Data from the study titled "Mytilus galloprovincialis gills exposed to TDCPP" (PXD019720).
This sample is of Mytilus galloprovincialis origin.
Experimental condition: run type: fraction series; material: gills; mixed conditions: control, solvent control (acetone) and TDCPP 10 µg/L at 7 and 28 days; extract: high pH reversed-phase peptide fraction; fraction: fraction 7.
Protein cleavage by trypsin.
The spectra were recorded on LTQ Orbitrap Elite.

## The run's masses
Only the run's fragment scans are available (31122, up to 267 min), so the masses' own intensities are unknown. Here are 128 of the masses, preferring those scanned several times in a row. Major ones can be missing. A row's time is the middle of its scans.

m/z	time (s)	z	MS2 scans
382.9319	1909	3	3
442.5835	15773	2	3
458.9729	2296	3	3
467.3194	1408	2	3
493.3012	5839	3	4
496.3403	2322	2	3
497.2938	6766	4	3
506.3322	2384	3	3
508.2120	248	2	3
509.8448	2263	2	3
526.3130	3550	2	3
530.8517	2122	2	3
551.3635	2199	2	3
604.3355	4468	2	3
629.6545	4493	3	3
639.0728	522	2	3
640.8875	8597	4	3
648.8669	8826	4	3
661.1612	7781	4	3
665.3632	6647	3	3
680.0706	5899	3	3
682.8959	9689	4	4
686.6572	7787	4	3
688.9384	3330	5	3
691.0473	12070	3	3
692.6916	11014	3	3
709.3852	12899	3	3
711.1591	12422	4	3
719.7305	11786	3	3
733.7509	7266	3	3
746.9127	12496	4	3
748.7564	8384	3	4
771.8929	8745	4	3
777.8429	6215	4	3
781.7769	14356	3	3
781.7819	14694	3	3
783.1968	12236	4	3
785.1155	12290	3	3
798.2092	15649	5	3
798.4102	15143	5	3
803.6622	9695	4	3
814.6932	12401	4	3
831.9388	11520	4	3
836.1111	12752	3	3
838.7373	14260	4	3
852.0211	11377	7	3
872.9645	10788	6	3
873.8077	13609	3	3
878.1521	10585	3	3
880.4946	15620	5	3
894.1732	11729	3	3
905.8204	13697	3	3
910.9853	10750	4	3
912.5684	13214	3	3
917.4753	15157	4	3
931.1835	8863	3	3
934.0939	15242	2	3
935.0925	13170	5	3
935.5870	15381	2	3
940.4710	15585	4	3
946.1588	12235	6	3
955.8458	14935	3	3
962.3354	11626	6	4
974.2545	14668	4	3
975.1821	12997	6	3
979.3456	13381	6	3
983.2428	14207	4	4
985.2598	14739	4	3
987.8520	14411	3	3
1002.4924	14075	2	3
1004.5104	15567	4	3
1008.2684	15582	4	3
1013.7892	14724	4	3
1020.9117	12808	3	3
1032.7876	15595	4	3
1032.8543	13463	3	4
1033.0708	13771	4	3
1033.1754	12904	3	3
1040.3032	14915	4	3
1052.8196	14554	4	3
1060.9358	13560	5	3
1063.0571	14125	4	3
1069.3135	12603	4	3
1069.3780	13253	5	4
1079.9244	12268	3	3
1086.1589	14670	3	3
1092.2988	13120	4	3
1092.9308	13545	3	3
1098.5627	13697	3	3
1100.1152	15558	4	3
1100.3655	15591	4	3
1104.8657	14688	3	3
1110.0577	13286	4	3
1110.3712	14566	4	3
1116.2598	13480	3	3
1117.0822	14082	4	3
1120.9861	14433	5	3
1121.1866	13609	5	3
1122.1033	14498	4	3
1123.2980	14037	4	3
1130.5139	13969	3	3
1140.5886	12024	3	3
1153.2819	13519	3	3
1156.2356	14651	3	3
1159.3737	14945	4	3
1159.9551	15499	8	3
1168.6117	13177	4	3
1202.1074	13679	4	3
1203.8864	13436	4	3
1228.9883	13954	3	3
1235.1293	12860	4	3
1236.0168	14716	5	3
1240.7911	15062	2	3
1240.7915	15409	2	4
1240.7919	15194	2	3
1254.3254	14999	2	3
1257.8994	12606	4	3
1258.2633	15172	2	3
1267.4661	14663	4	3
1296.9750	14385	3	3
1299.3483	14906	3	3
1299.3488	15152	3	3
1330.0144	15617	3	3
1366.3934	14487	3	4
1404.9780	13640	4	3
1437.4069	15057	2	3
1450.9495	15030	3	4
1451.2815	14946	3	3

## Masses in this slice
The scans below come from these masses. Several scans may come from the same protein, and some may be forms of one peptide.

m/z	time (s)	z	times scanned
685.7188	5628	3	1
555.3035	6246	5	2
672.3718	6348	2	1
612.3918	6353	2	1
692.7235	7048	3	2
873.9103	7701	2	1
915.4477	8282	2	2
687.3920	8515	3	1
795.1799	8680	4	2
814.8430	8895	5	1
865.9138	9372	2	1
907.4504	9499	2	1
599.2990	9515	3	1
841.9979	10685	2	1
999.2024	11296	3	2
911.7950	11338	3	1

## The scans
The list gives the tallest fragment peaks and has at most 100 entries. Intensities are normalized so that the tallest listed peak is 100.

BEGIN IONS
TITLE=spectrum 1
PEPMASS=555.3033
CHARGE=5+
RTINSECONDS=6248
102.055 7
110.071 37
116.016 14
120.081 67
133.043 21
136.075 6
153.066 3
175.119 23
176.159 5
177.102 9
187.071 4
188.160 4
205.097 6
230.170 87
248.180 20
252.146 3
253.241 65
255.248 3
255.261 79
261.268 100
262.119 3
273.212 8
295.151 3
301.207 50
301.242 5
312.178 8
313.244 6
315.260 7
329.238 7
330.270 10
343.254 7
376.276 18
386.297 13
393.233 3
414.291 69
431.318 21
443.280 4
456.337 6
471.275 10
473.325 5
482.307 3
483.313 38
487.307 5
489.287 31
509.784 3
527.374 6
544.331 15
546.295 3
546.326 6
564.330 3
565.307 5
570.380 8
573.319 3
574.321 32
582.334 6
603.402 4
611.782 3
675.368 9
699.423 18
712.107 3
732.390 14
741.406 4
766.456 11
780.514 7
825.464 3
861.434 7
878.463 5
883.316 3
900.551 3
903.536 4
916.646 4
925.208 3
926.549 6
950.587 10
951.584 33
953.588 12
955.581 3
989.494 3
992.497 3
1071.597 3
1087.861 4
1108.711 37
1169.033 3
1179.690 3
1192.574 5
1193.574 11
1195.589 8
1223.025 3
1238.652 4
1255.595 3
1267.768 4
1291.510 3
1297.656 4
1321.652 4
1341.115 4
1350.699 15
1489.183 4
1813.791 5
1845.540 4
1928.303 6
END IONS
Explained peaks: [(175.119, "y1 +R"), (312.178, "y2 +H"), (903.536, "y5 +SK[TMT6plex]F"), (509.784, "y6^2+ +D"), (1350.699, "y9 +GFQ"), (301.207, "b1 +[TMT6plex]-A"), (414.291, "b2 +L"), (574.321, "b3 +C[Carbamidomethyl]"), (675.368, "b4 +T"), (732.390, "b5 +G"), (861.434, "b6 +E"), (295.151, "y2-NH3"), (273.212, "a1"), (386.297, "a2"), (546.326, "a3"), (262.119, "int(GFG)"), (544.331, "int(GEK[TMT6plex])"), (102.055, "Imm-E"), (110.071, "Imm-H"), (120.081, "Imm-F"), (133.043, "Imm-C(cam)"), (230.170, "tag ion")]
Top candidate: [TMT6plex]-ALC[Carbamidomethyl]TGEK[TMT6plex]GFGFQDSK[TMT6plex]FHR (confident, 99%)
Source protein: Peptidyl-prolyl cis-trans isomerase (MGAL_10B026660, A0A8B6BIH5)

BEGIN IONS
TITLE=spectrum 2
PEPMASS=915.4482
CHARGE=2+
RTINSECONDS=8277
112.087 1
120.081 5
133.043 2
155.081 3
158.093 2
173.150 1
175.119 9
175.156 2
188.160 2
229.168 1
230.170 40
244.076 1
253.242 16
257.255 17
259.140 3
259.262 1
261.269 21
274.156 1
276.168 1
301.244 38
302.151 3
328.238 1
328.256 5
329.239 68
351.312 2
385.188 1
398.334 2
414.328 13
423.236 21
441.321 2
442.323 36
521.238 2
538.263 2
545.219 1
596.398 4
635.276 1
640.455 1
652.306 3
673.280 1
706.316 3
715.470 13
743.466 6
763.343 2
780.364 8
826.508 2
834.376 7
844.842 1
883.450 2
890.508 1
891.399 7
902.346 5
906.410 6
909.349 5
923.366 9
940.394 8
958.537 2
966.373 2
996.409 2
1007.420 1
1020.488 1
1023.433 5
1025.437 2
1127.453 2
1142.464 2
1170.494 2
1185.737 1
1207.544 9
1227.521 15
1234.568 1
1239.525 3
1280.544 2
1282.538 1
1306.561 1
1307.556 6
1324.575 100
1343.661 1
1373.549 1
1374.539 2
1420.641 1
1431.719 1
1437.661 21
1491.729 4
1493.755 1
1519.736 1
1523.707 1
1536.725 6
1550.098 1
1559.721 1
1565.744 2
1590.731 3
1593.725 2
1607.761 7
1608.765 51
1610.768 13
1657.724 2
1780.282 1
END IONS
Explained peaks: [(175.119, "y1 +R"), (276.168, "y2 +T"), (423.236, "y3 +F"), (538.263, "y4 +D"), (652.306, "y6 +GG"), (780.364, "y7 +Q"), (940.394, "y8 +C[Carbamidomethyl]"), (329.239, "b1 +[TMT6plex]-V"), (442.323, "b2 +I"), (596.398, "b4 +PG"), (743.466, "b5 +F"), (890.508, "b6 +M[Oxidation]"), (158.093, "y1-NH3"), (259.140, "y2-NH3"), (521.238, "y4-NH3"), (635.276, "y6-NH3"), (763.343, "y7-NH3"), (923.366, "y8-NH3"), (1023.433, "y9-CH4SO"), (1170.494, "y10-CH4SO"), (1227.521, "y11-CH4SO"), (1324.575, "y12-CH4SO"), (1437.661, "y13-CH4SO"), (826.508, "b6-CH4SO"), (1343.661, "b11-CH4SO"), (1536.725, "b12-H2O"), (301.244, "a1"), (414.328, "a2"), (715.470, "a5"), (883.450, "precursor-CH4SO^2+"), (302.151, "int(PGF)"), (112.087, "Imm-R-NH3"), (120.081, "Imm-F"), (133.043, "Imm-C(cam)"), (230.170, "tag ion")]
Top candidate: [TMT6plex]-VIPGFM[Oxidation]C[Carbamidomethyl]QGGDFTR (confident, 99%)
Source protein: Peptidyl-prolyl cis-trans isomerase (MGAL_10B026660, A0A8B6BIH5)

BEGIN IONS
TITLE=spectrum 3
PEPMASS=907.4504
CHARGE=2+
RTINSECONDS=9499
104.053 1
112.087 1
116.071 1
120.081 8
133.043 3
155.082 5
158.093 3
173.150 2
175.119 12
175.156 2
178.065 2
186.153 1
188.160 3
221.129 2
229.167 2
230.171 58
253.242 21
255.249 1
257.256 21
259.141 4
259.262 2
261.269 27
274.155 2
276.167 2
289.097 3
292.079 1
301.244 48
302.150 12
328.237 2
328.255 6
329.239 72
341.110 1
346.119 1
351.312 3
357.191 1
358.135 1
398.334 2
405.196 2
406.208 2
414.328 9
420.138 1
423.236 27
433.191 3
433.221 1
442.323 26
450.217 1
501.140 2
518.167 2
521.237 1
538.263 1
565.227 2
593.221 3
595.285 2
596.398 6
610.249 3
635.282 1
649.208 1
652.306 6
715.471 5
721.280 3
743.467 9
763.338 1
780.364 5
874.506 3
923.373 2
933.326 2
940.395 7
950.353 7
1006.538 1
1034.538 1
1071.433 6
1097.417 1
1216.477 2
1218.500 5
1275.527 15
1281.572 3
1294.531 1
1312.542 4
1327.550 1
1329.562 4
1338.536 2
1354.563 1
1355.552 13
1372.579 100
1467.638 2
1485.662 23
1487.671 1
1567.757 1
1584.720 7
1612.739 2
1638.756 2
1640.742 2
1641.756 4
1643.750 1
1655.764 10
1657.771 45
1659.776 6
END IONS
Relative to scan 2, the neutral mass is about 16.00 Da lighter. The peaks in common include scan 2's b5, y1, y2, y3, y4, y6, y7 and y8. Moved by the same mass: scan 2's b6 to 874.506.
Explained peaks: [(175.119, "y1 +R"), (276.167, "y2 +T"), (423.236, "y3 +F"), (538.263, "y4 +D"), (595.285, "y5 +G"), (652.306, "y6 +G"), (780.364, "y7 +Q"), (940.395, "y8 +C[Carbamidomethyl]"), (1071.433, "y9 +M"), (1218.500, "y10 +F"), (1275.527, "y11 +G"), (1372.579, "y12 +P"), (1485.662, "y13 +I"), (329.239, "b1 +[TMT6plex]-V"), (442.323, "b2 +I"), (596.398, "b4 +PG"), (743.467, "b5 +F"), (874.506, "b6 +M"), (1034.538, "b7 +C[Carbamidomethyl]"), (158.093, "y1-NH3"), (259.141, "y2-NH3"), (406.208, "y3-NH3"), (521.237, "y4-NH3"), (635.282, "y6-NH3"), (763.338, "y7-NH3"), (923.373, "y8-NH3"), (1354.563, "y12-H2O"), (1355.552, "y12-NH3"), (301.244, "a1"), (414.328, "a2"), (715.471, "a5"), (1006.538, "a7"), (155.082, "int(PG)"), (289.097, "int(C[Carbamidomethyl]Q)"), (292.079, "int(MC[Carbamidomethyl])"), (302.150, "int(PGF)"), (346.119, "int(C[Carbamidomethyl]QG)"), (358.135, "int(QGGD)"), (420.138, "int(MC[Carbamidomethyl]Q)"), (433.191, "int(PGFM)"), (593.221, "int(PGFMC[Carbamidomethyl])"), (721.280, "int(PGFMC[Carbamidomethyl]Q)"), (104.053, "Imm-M"), (112.087, "Imm-R-NH3"), (120.081, "Imm-F"), (133.043, "Imm-C(cam)"), (230.171, "tag ion")]
Top candidate: [TMT6plex]-VIPGFMC[Carbamidomethyl]QGGDFTR (confident, 99%)
Source protein: Peptidyl-prolyl cis-trans isomerase (MGAL_10B026660, A0A8B6BIH5)

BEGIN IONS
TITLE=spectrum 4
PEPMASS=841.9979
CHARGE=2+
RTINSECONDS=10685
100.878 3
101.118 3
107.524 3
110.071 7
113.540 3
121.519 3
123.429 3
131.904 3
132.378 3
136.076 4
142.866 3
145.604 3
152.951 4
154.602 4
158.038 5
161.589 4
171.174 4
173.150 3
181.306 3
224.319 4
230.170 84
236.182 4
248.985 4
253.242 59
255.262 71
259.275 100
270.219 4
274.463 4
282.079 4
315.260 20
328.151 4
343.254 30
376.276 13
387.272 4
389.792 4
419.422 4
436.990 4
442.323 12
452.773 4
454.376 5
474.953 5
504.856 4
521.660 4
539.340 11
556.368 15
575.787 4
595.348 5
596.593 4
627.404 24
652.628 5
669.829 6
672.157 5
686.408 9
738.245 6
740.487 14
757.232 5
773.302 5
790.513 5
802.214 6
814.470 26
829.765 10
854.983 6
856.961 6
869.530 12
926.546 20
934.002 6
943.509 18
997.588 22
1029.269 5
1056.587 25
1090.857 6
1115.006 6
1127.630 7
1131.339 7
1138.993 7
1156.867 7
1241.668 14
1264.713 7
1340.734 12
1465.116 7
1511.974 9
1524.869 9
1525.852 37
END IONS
Explained peaks: [(376.276, "y1 +K[TMT6plex]"), (539.340, "y2 +Y"), (686.408, "y3 +F"), (814.470, "y5 +GA"), (943.509, "y6 +E"), (1056.587, "y7 +L"), (1127.630, "y8 +A"), (1241.668, "y9 +N"), (1340.734, "y10 +V"), (343.254, "b1 +[TMT6plex]-I"), (442.323, "b2 +V"), (556.368, "b3 +N"), (627.404, "b4 +A"), (740.487, "b5 +L"), (869.530, "b6 +E"), (926.546, "b7 +G"), (997.588, "b8 +A"), (315.260, "a1"), (136.076, "Imm-Y"), (230.170, "tag ion")]
Top candidate: [TMT6plex]-IVNALEGAFYK[TMT6plex] (confident, 99%)
Source protein: 60 kDa SS-A/Ro ribonucleoprotein (MGAL_10B028108, A0A8B6BMA9)

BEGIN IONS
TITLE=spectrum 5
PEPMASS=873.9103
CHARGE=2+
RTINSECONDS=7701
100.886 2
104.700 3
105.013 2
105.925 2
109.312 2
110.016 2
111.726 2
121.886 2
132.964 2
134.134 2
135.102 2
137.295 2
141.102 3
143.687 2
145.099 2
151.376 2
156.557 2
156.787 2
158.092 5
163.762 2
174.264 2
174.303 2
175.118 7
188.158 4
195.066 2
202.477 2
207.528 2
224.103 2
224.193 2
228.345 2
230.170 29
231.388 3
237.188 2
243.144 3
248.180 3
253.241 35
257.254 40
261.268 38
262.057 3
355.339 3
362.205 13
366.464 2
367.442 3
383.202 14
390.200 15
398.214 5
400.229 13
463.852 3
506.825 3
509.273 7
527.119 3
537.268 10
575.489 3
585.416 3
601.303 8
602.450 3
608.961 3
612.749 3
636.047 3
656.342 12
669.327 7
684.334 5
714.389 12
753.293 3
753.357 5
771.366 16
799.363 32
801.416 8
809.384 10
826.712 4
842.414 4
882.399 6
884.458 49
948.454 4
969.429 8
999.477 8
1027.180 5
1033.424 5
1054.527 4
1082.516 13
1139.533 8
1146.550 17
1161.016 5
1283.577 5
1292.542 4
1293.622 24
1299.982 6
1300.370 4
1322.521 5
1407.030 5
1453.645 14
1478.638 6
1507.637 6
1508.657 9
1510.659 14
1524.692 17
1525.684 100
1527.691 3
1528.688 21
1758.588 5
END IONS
Explained peaks: [(175.118, "y1 +R"), (400.229, "y4 +PAG"), (601.303, "y7 +GGS"), (714.389, "y8 +I"), (801.416, "y9 +S"), (948.454, "y10 +M[Oxidation]"), (390.200, "b1 +[TMT6plex]-C[Carbamidomethyl]"), (537.268, "b2 +F"), (684.334, "b3 +F"), (799.363, "b4 +D"), (1033.424, "b6 +M[Oxidation]S"), (158.092, "y1-NH3"), (383.202, "y4-NH3"), (884.458, "y10-CH4SO"), (999.477, "y11-CH4SO"), (1146.550, "y12-CH4SO"), (1293.622, "y13-CH4SO"), (882.399, "b5-CH4SO"), (969.429, "b6-CH4SO"), (1082.516, "b7-CH4SO"), (1139.533, "b8-CH4SO"), (362.205, "a1"), (509.273, "a2"), (656.342, "a3"), (771.366, "a4"), (230.170, "tag ion")]
Top candidate: [TMT6plex]-C[Carbamidomethyl]FFDM[Oxidation]SIGGSPAGR (confident, 99%)
Source protein: Peptidyl-prolyl cis-trans isomerase (MGAL_10B026660, A0A8B6BIH5)

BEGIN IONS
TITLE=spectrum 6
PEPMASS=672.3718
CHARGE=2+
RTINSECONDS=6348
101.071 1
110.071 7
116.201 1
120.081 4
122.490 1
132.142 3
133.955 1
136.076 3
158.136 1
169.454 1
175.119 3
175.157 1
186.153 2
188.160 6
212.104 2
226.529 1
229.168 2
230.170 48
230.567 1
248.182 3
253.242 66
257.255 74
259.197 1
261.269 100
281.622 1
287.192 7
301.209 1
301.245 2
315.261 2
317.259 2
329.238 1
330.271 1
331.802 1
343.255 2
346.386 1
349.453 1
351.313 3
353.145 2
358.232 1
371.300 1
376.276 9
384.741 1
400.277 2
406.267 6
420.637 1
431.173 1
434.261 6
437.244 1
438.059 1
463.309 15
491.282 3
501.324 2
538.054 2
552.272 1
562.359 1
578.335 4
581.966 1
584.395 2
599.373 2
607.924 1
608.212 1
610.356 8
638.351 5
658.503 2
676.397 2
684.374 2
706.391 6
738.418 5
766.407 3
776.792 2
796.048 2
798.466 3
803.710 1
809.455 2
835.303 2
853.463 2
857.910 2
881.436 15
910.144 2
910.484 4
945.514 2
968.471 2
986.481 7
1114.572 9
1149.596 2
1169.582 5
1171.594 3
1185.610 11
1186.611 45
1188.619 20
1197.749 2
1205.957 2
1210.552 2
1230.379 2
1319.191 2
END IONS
Explained peaks: [(376.276, "y1 +K[TMT6plex]"), (463.309, "y2 +S"), (578.335, "y3 +D"), (706.391, "y4 +Q"), (853.463, "y5 +F"), (910.484, "y6 +G"), (287.192, "b1 +[TMT6plex]-G"), (434.261, "b2 +F"), (491.282, "b3 +G"), (638.351, "b4 +F"), (766.407, "b5 +Q"), (881.436, "b6 +D"), (968.471, "b7 +S"), (259.197, "a1"), (406.267, "a2"), (610.356, "a4"), (738.418, "a5"), (101.071, "Imm-Q"), (120.081, "Imm-F"), (230.170, "tag ion")]
Top candidate: [TMT6plex]-GFGFQDSK[TMT6plex] (confident, 99%)
Source protein: Peptidyl-prolyl cis-trans isomerase (MGAL_10B026660, A0A8B6BIH5)

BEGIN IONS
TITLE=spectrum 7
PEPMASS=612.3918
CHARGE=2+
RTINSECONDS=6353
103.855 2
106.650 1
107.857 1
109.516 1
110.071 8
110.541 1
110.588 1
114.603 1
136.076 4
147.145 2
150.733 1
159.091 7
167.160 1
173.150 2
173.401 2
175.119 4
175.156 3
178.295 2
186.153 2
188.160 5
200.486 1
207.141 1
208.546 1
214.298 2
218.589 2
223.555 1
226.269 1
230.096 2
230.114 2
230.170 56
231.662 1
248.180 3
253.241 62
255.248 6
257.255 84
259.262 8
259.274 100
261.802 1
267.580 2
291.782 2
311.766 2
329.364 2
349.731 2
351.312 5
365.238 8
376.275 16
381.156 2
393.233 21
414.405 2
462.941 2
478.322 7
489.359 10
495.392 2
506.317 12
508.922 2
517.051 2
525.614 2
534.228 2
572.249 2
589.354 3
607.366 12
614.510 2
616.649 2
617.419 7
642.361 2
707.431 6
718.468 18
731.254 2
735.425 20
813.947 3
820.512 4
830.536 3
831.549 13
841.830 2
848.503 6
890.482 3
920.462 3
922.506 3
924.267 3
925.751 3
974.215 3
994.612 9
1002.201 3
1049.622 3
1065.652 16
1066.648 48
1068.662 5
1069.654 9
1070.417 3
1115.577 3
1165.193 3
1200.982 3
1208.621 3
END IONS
Explained peaks: none made
Top candidate: no peptide assigned

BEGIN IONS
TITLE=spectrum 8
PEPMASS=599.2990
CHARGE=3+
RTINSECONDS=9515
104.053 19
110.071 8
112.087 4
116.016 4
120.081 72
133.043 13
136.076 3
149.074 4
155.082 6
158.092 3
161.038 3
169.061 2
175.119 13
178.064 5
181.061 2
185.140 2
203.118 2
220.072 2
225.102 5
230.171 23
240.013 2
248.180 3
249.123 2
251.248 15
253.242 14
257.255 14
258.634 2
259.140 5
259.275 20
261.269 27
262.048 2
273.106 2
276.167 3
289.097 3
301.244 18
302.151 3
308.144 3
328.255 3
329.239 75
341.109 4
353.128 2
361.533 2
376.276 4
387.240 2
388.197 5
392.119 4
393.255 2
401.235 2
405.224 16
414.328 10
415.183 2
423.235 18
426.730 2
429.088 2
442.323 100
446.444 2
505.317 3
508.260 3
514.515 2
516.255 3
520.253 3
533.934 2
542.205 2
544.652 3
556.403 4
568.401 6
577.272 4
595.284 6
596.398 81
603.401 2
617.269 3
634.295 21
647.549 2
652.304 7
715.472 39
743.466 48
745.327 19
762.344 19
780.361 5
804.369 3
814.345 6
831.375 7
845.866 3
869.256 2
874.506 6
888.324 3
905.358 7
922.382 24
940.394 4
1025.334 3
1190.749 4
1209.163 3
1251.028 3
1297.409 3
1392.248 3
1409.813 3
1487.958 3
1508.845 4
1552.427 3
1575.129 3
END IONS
Explained peaks: none made
Top candidate: unidentified

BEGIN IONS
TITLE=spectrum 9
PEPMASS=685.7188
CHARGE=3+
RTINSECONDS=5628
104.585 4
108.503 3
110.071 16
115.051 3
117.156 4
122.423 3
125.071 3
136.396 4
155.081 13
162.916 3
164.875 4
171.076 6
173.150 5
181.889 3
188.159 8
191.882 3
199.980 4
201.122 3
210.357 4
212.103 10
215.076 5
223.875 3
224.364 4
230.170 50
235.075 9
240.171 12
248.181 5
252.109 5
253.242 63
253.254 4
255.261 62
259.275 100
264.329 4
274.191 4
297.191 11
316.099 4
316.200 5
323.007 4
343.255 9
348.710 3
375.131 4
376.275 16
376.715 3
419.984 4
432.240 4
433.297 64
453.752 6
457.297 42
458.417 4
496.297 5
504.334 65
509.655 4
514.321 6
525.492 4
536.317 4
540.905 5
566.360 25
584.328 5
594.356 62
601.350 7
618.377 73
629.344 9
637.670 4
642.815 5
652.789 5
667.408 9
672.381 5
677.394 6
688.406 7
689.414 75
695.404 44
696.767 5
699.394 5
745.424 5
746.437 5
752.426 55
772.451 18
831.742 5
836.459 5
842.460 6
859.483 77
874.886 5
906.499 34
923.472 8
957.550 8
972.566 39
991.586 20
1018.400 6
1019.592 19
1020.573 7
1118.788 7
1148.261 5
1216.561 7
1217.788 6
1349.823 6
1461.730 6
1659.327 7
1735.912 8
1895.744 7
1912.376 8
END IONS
Explained peaks: [(376.275, "y1 +K[TMT6plex]"), (433.297, "y2 +G"), (504.334, "y3 +A"), (618.377, "y4 +N"), (689.414, "y5 +A"), (343.255, "b1 +[TMT6plex]-L"), (457.297, "b2 +N"), (594.356, "b3 +H"), (695.404, "b4 +T"), (752.426, "b5 +G"), (376.715, "b5^2+"), (906.499, "b7 +PG"), (453.752, "b7^2+"), (1019.592, "b8 +I"), (601.350, "y4-NH3"), (672.381, "y5-NH3"), (772.451, "y6-CH4SO"), (859.483, "y7-CH4SO"), (972.566, "y8-CH4SO"), (677.394, "b4-H2O"), (566.360, "a3"), (667.408, "a4"), (991.586, "a8"), (155.081, "int(GP)"), (201.122, "int(LS)"), (212.103, "int(GPG)"), (235.075, "int(SM[Oxidation])"), (252.109, "int(NH)"), (110.071, "Imm-H"), (230.170, "tag ion")]
Top candidate: [TMT6plex]-LNHTGPGILSM[Oxidation]ANAGK[TMT6plex] (confident, 99%)
Source protein: Peptidyl-prolyl cis-trans isomerase (MGAL_10B026660, A0A8B6BIH5)

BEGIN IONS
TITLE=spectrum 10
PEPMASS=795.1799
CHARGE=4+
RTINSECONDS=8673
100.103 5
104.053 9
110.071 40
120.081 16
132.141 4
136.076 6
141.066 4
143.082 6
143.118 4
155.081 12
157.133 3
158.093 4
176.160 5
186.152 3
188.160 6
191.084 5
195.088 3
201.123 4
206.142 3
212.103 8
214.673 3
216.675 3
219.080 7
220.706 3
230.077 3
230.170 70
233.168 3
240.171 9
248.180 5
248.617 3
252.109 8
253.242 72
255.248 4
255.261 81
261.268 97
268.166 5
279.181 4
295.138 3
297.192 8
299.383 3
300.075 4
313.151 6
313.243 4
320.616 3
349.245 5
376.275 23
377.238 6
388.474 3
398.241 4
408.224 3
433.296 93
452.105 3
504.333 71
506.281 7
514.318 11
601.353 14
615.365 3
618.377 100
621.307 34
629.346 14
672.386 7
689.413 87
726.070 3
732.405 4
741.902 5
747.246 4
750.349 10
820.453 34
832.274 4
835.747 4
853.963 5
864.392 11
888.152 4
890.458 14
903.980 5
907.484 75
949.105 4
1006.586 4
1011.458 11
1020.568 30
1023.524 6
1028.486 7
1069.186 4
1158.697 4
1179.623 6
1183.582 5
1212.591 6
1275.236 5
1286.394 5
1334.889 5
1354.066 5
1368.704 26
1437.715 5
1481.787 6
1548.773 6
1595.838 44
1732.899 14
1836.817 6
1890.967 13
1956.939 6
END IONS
Relative to scan 9, this peptide measures about 1122.56 Da heavier. Recurring here: scan 9's y1, y2, y3, y4 and y5.
Explained peaks: [(376.275, "y1 +K[TMT6plex]"), (433.296, "y2 +G"), (504.333, "y3 +A"), (618.377, "y4 +N"), (689.413, "y5 +A"), (820.453, "y6 +M"), (907.484, "y7 +S"), (1020.568, "y8 +L"), (377.238, "b1 +[TMT6plex]-F"), (506.281, "b2 +E"), (621.307, "b3 +D"), (750.349, "b4 +E"), (864.392, "b5 +N"), (1011.458, "b6 +F"), (1595.838, "b9 +K[TMT6plex]LN"), (1732.899, "b10 +H"), (1890.967, "b12 +TG"), (1179.623, "b17^2+"), (601.353, "y4-NH3"), (672.386, "y5-NH3"), (890.458, "y7-NH3"), (732.405, "b8-H2O^2+"), (349.245, "a1"), (155.081, "int(GP)"), (191.084, "int(SM-CO)"), (201.123, "int(LS)"), (212.103, "int(GPG)"), (219.080, "int(SM)"), (252.109, "int(NH)"), (268.166, "int(PGI)"), (313.151, "int(TGPG)"), (104.053, "Imm-M"), (110.071, "Imm-H"), (120.081, "Imm-F"), (230.170, "tag ion")]
Top candidate: [TMT6plex]-FEDENFK[TMT6plex]LNHTGPGILSMANAGK[TMT6plex] (confident, 99%)
Source protein: Peptidyl-prolyl cis-trans isomerase (MGAL_10B026660, A0A8B6BIH5)

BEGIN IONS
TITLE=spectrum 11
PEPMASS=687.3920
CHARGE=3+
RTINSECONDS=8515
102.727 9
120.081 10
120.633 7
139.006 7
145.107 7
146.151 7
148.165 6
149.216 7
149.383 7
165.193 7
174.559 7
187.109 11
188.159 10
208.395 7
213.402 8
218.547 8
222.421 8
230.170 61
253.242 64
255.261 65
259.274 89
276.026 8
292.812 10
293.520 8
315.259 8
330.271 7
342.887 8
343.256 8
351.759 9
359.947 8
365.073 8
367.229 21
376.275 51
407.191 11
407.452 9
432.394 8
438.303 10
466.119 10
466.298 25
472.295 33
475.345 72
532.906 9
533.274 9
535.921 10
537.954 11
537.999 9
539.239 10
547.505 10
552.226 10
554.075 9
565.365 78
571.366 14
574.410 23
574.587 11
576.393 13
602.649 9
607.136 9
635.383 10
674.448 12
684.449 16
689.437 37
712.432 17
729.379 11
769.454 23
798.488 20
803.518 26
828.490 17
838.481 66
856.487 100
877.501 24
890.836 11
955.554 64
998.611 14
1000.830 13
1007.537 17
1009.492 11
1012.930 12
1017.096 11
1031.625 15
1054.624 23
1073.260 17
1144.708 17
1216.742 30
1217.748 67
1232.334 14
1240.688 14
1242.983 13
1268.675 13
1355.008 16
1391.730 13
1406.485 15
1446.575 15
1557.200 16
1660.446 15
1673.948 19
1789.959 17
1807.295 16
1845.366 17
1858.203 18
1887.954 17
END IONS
Explained peaks: [(376.275, "y1 +K[TMT6plex]"), (475.345, "y2 +V"), (574.410, "y3 +V"), (689.437, "y4 +D"), (877.501, "y6 +GM"), (367.229, "b1 +[TMT6plex]-H"), (466.298, "b2 +V"), (565.365, "b3 +V"), (712.432, "b4 +F"), (769.454, "b5 +G"), (856.487, "b6 +S"), (955.554, "b7 +V"), (1054.624, "b8 +V"), (1240.688, "b10 +EG"), (838.481, "b6-H2O"), (438.303, "a2"), (828.490, "a6"), (120.081, "Imm-F"), (230.170, "tag ion")]
Top candidate: [TMT6plex]-HVVFGSVVEGMDVVK[TMT6plex] (confident, 99%)
Source protein: Peptidyl-prolyl cis-trans isomerase (MGAL_10B026660, A0A8B6BIH5)

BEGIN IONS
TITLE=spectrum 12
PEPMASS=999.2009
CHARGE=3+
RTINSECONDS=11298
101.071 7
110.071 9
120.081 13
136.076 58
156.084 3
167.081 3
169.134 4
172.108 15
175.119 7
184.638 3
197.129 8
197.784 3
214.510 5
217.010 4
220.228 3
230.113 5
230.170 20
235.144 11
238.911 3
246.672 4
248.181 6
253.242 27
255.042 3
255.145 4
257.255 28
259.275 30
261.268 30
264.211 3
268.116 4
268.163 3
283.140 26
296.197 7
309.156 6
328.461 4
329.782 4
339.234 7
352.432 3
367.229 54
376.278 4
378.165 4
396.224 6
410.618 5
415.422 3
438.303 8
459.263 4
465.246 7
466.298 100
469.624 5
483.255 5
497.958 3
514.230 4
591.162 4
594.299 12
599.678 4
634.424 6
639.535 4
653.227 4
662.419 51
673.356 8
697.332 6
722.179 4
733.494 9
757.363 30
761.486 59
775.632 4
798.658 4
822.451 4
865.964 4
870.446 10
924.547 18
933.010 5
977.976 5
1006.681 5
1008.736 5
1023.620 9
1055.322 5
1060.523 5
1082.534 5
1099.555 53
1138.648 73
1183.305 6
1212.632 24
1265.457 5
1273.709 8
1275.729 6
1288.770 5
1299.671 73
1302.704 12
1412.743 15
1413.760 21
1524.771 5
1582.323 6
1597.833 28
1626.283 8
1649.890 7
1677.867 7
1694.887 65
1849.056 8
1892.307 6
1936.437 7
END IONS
Explained peaks: [(175.119, "y1 +R"), (594.299, "y5"), (757.363, "y6 +Y"), (870.446, "y7 +I"), (1099.555, "y9 +TQ"), (1212.632, "y10 +L"), (1299.671, "y11 +S"), (1412.743, "y12 +L"), (1597.833, "y14 +GQ"), (1694.887, "y15 +P"), (367.229, "b1 +[TMT6plex]-H"), (466.298, "b2 +V"), (662.419, "b4 +PV"), (761.486, "b5 +V"), (924.547, "b6 +Y"), (1023.620, "b7 +V"), (1138.648, "b8 +D"), (1082.534, "y9-NH3"), (1677.867, "y15-NH3"), (339.234, "a1"), (438.303, "a2"), (634.424, "a4"), (733.494, "a5"), (169.134, "int(VP-CO)"), (197.129, "int(VP)"), (230.113, "int(TQ)"), (283.140, "int(PGQ)"), (296.197, "int(VPV)"), (378.165, "int(YVD)"), (396.224, "int(PGQL)"), (459.263, "int(PVVY)"), (483.255, "int(PGQLS)"), (673.356, "int(PVVYVD)"), (101.071, "Imm-Q"), (110.071, "Imm-H"), (120.081, "Imm-F"), (136.076, "Imm-Y"), (230.170, "tag ion")]
Top candidate: [TMT6plex]-HVPVVYVDYPGQLSLTQIYGTFNR (confident, 99%)
Source protein: Dynein heavy chain 1, cytosolic (MGAL_10B028898, A0A8B6BRE7)

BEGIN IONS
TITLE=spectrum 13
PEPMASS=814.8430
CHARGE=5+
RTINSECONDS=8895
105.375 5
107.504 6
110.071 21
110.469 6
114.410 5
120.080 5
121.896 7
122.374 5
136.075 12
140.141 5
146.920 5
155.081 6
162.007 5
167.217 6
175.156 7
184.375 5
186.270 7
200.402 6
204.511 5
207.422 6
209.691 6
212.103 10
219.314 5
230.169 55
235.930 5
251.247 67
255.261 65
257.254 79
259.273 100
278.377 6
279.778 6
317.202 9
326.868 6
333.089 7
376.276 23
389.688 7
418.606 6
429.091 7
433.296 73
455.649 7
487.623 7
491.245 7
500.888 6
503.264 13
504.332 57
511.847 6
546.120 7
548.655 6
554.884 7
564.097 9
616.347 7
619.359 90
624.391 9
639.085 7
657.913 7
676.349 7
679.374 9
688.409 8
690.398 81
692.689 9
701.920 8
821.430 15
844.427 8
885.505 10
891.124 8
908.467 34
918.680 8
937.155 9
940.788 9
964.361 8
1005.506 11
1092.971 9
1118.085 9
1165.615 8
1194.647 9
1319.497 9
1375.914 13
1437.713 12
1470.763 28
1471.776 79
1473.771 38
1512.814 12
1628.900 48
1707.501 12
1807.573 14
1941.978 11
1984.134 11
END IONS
Relative to scan 10, this peptide measures about 892.49 Da heavier. The peaks in common include scan 10's y1, y2 and y3.
Explained peaks: [(376.276, "y1 +K[TMT6plex]"), (433.296, "y2 +G"), (504.332, "y3 +A"), (619.359, "y4 +N[Deamidated]"), (690.398, "y5 +A"), (821.430, "y6 +M"), (908.467, "y7 +S"), (317.202, "b1 +[TMT6plex]-S"), (1512.814, "b9"), (212.103, "int(GPG)"), (110.071, "Imm-H"), (120.080, "Imm-F"), (136.075, "Imm-Y"), (230.169, "tag ion")]
Top candidate: [TMT6plex]-SIYGNK[TMT6plex]FEDENFK[TMT6plex]LNHTGPGILSMAN[Deamidated]AGK[TMT6plex] (fairly confident, 90%)
Source protein: Peptidyl-prolyl cis-trans isomerase (MGAL_10B026660, A0A8B6BIH5)

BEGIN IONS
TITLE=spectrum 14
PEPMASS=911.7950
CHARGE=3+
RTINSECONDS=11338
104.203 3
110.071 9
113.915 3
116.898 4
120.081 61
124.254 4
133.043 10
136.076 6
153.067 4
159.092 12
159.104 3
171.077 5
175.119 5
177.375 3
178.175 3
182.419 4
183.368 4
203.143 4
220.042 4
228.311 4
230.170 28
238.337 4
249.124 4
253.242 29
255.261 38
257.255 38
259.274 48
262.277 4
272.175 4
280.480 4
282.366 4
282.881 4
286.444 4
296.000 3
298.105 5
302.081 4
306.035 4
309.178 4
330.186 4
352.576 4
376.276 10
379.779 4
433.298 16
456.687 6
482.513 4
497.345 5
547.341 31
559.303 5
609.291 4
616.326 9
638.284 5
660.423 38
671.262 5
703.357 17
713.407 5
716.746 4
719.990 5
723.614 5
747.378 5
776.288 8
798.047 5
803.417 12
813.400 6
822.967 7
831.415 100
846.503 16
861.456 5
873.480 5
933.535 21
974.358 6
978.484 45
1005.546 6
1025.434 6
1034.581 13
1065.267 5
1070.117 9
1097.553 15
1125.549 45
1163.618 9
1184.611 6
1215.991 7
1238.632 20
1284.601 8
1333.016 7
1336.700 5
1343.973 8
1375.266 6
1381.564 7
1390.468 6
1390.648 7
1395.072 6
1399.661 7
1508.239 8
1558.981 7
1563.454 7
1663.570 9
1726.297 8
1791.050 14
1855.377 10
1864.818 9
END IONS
Explained peaks: [(376.276, "y1 +K[TMT6plex]"), (433.298, "y2 +G"), (547.341, "y3 +N"), (660.423, "y4 +L"), (846.503, "y5 +W"), (933.535, "y6 +S"), (1034.581, "y7 +T"), (1163.618, "y8 +E"), (559.303, "b3 +[TMT6plex]-NTN"), (616.326, "b4 +G"), (703.357, "b5 +S"), (831.415, "b6 +Q"), (978.484, "b7 +F"), (1125.549, "b8 +F"), (1238.632, "b9 +L"), (813.400, "b6-H2O"), (803.417, "a6"), (1097.553, "a8"), (120.081, "Imm-F"), (133.043, "Imm-C(cam)"), (159.092, "Imm-W"), (230.170, "tag ion")]
Top candidate: [TMT6plex]-NTNGSQFFLC[Carbamidomethyl]TAETSWLNGK[TMT6plex] (confident, 99%)
Source protein: Peptidyl-prolyl cis-trans isomerase (MGAL_10B026660, A0A8B6BIH5)

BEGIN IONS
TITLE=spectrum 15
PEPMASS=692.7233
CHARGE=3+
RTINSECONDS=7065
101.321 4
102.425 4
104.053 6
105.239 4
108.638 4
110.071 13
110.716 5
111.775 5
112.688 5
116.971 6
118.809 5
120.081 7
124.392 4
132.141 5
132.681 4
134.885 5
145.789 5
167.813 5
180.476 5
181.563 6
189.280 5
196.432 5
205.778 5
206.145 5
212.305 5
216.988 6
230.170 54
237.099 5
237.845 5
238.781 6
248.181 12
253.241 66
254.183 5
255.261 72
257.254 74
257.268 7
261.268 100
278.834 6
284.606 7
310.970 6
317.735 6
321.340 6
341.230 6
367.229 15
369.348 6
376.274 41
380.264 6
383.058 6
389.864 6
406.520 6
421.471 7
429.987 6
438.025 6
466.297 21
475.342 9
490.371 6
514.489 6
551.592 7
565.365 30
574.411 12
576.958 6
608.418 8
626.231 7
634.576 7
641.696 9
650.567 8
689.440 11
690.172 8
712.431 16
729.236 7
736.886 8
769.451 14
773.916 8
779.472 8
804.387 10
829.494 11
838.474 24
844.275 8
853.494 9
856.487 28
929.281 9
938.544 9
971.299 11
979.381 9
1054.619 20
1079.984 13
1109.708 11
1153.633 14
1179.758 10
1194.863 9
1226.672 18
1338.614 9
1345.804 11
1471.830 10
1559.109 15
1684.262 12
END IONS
Compared with scan 11, the neutral mass is about 15.99 Da heavier. Recurring here: scan 11's b4, b5, b6, b8, y1, y2, y3 and y4.
Explained peaks: [(376.274, "y1 +K[TMT6plex]"), (475.342, "y2 +V"), (574.411, "y3 +V"), (689.440, "y4 +D"), (367.229, "b1 +[TMT6plex]-H"), (466.297, "b2 +V"), (565.365, "b3 +V"), (712.431, "b4 +F"), (769.451, "b5 +G"), (856.487, "b6 +S"), (1054.619, "b8 +VV"), (829.494, "y6-CH4SO"), (838.474, "b6-H2O"), (104.053, "Imm-M"), (110.071, "Imm-H"), (120.081, "Imm-F"), (230.170, "tag ion")]
Top candidate: [TMT6plex]-HVVFGSVVEGM[Oxidation]DVVK[TMT6plex] (confident, 99%)
Source protein: Peptidyl-prolyl cis-trans isomerase (MGAL_10B026660, A0A8B6BIH5)

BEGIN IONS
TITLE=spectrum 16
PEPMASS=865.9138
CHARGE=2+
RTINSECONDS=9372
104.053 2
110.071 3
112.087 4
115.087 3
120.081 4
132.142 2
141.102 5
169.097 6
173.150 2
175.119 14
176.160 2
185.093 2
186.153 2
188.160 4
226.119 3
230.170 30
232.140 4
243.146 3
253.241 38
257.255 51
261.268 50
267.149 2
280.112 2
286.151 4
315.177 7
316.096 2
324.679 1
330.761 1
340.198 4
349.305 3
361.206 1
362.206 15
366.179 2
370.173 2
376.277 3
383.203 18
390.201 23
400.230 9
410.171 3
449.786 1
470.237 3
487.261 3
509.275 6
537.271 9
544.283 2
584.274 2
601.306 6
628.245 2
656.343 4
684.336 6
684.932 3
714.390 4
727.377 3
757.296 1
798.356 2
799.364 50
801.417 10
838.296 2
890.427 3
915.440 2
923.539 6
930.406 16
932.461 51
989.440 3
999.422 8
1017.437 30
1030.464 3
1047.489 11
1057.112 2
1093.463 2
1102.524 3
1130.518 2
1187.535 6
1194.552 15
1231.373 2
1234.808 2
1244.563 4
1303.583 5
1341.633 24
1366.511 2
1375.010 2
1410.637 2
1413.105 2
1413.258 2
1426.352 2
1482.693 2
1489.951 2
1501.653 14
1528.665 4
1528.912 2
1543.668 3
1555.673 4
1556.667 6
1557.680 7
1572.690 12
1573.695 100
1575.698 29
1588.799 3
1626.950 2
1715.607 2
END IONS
Relative to scan 5, this peptide measures about 15.99 Da lighter. The peaks in common include that scan's b2, b3, b4, y1, y4, y7, y8 and y9. Shifted by that mass: scan 5's b6 to 1017.437, y10 to 932.461.
Explained peaks: [(175.119, "y1 +R"), (232.140, "y2 +G"), (400.230, "y4 +PA"), (487.261, "y5 +S"), (544.283, "y6 +G"), (601.306, "y7 +G"), (714.390, "y8 +I"), (801.417, "y9 +S"), (932.461, "y10 +M"), (1047.489, "y11 +D"), (1194.552, "y12 +F"), (1341.633, "y13 +F"), (390.201, "b1 +[TMT6plex]-C[Carbamidomethyl]"), (537.271, "b2 +F"), (684.336, "b3 +F"), (799.364, "b4 +D"), (930.406, "b5 +M"), (1017.437, "b6 +S"), (1130.518, "b7 +I"), (1187.535, "b8 +G"), (1244.563, "b9 +G"), (286.151, "y3-NH3"), (383.203, "y4-NH3"), (470.237, "y5-NH3"), (584.274, "y7-NH3"), (915.440, "y10-NH3"), (1030.464, "y11-NH3"), (999.422, "b6-H2O"), (1410.637, "b11-H2O"), (362.206, "a1"), (509.275, "a2"), (656.343, "a3"), (989.440, "a6"), (1102.524, "a7"), (141.102, "int(PA-CO)"), (169.097, "int(PA)"), (185.093, "int(SP)"), (226.119, "int(PAG)"), (410.171, "int(FFD)"), (104.053, "Imm-M"), (112.087, "Imm-R-NH3"), (120.081, "Imm-F"), (230.170, "tag ion")]
Top candidate: [TMT6plex]-C[Carbamidomethyl]FFDMSIGGSPAGR (confident, 99%)
Source protein: Peptidyl-prolyl cis-trans isomerase (MGAL_10B026660, A0A8B6BIH5)

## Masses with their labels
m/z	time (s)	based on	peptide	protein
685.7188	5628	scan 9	[TMT6plex]-LNHTGPGILSM[Oxidation]ANAGK[TMT6plex]	Peptidyl-prolyl cis-trans isomerase (A0A8B6BIH5)
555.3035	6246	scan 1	[TMT6plex]-ALC[Carbamidomethyl]TGEK[TMT6plex]GFGFQDSK[TMT6plex]FHR	Peptidyl-prolyl cis-trans isomerase (A0A8B6BIH5)
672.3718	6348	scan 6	[TMT6plex]-GFGFQDSK[TMT6plex]	Peptidyl-prolyl cis-trans isomerase (A0A8B6BIH5)
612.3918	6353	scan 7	unlabelled	-
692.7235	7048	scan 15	[TMT6plex]-HVVFGSVVEGM[Oxidation]DVVK[TMT6plex]	Peptidyl-prolyl cis-trans isomerase (A0A8B6BIH5)
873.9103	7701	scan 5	[TMT6plex]-C[Carbamidomethyl]FFDM[Oxidation]SIGGSPAGR	Peptidyl-prolyl cis-trans isomerase (A0A8B6BIH5)
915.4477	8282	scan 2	[TMT6plex]-VIPGFM[Oxidation]C[Carbamidomethyl]QGGDFTR	Peptidyl-prolyl cis-trans isomerase (A0A8B6BIH5)
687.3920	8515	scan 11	[TMT6plex]-HVVFGSVVEGMDVVK[TMT6plex]	Peptidyl-prolyl cis-trans isomerase (A0A8B6BIH5)
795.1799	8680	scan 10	[TMT6plex]-FEDENFK[TMT6plex]LNHTGPGILSMANAGK[TMT6plex]	Peptidyl-prolyl cis-trans isomerase (A0A8B6BIH5)
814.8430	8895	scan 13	[TMT6plex]-SIYGNK[TMT6plex]FEDENFK[TMT6plex]LNHTGPGILSMAN[Deamidated]AGK[TMT6plex]	Peptidyl-prolyl cis-trans isomerase (A0A8B6BIH5)
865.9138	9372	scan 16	[TMT6plex]-C[Carbamidomethyl]FFDMSIGGSPAGR	Peptidyl-prolyl cis-trans isomerase (A0A8B6BIH5)
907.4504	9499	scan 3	[TMT6plex]-VIPGFMC[Carbamidomethyl]QGGDFTR	Peptidyl-prolyl cis-trans isomerase (A0A8B6BIH5)
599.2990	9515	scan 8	unlabelled	-
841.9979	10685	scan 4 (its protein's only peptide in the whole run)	[TMT6plex]-IVNALEGAFYK[TMT6plex]	60 kDa SS-A/Ro ribonucleoprotein (A0A8B6BMA9) (rests on one peptide)
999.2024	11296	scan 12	[TMT6plex]-HVPVVYVDYPGQLSLTQIYGTFNR	Dynein heavy chain 1, cytosolic (A0A8B6BRE7)
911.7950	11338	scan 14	[TMT6plex]-NTNGSQFFLC[Carbamidomethyl]TAETSWLNGK[TMT6plex]	Peptidyl-prolyl cis-trans isomerase (A0A8B6BIH5)

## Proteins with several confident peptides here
- Scans 1, 2, 3, 5, 6, 9, 10, 11, 13, 14, 15 and 16: 9 peptides of Peptidyl-prolyl cis-trans isomerase (MGAL_10B026660, A0A8B6BIH5). These scans cover residues 20-33, 52-83 and 91-154 of its 178 residues.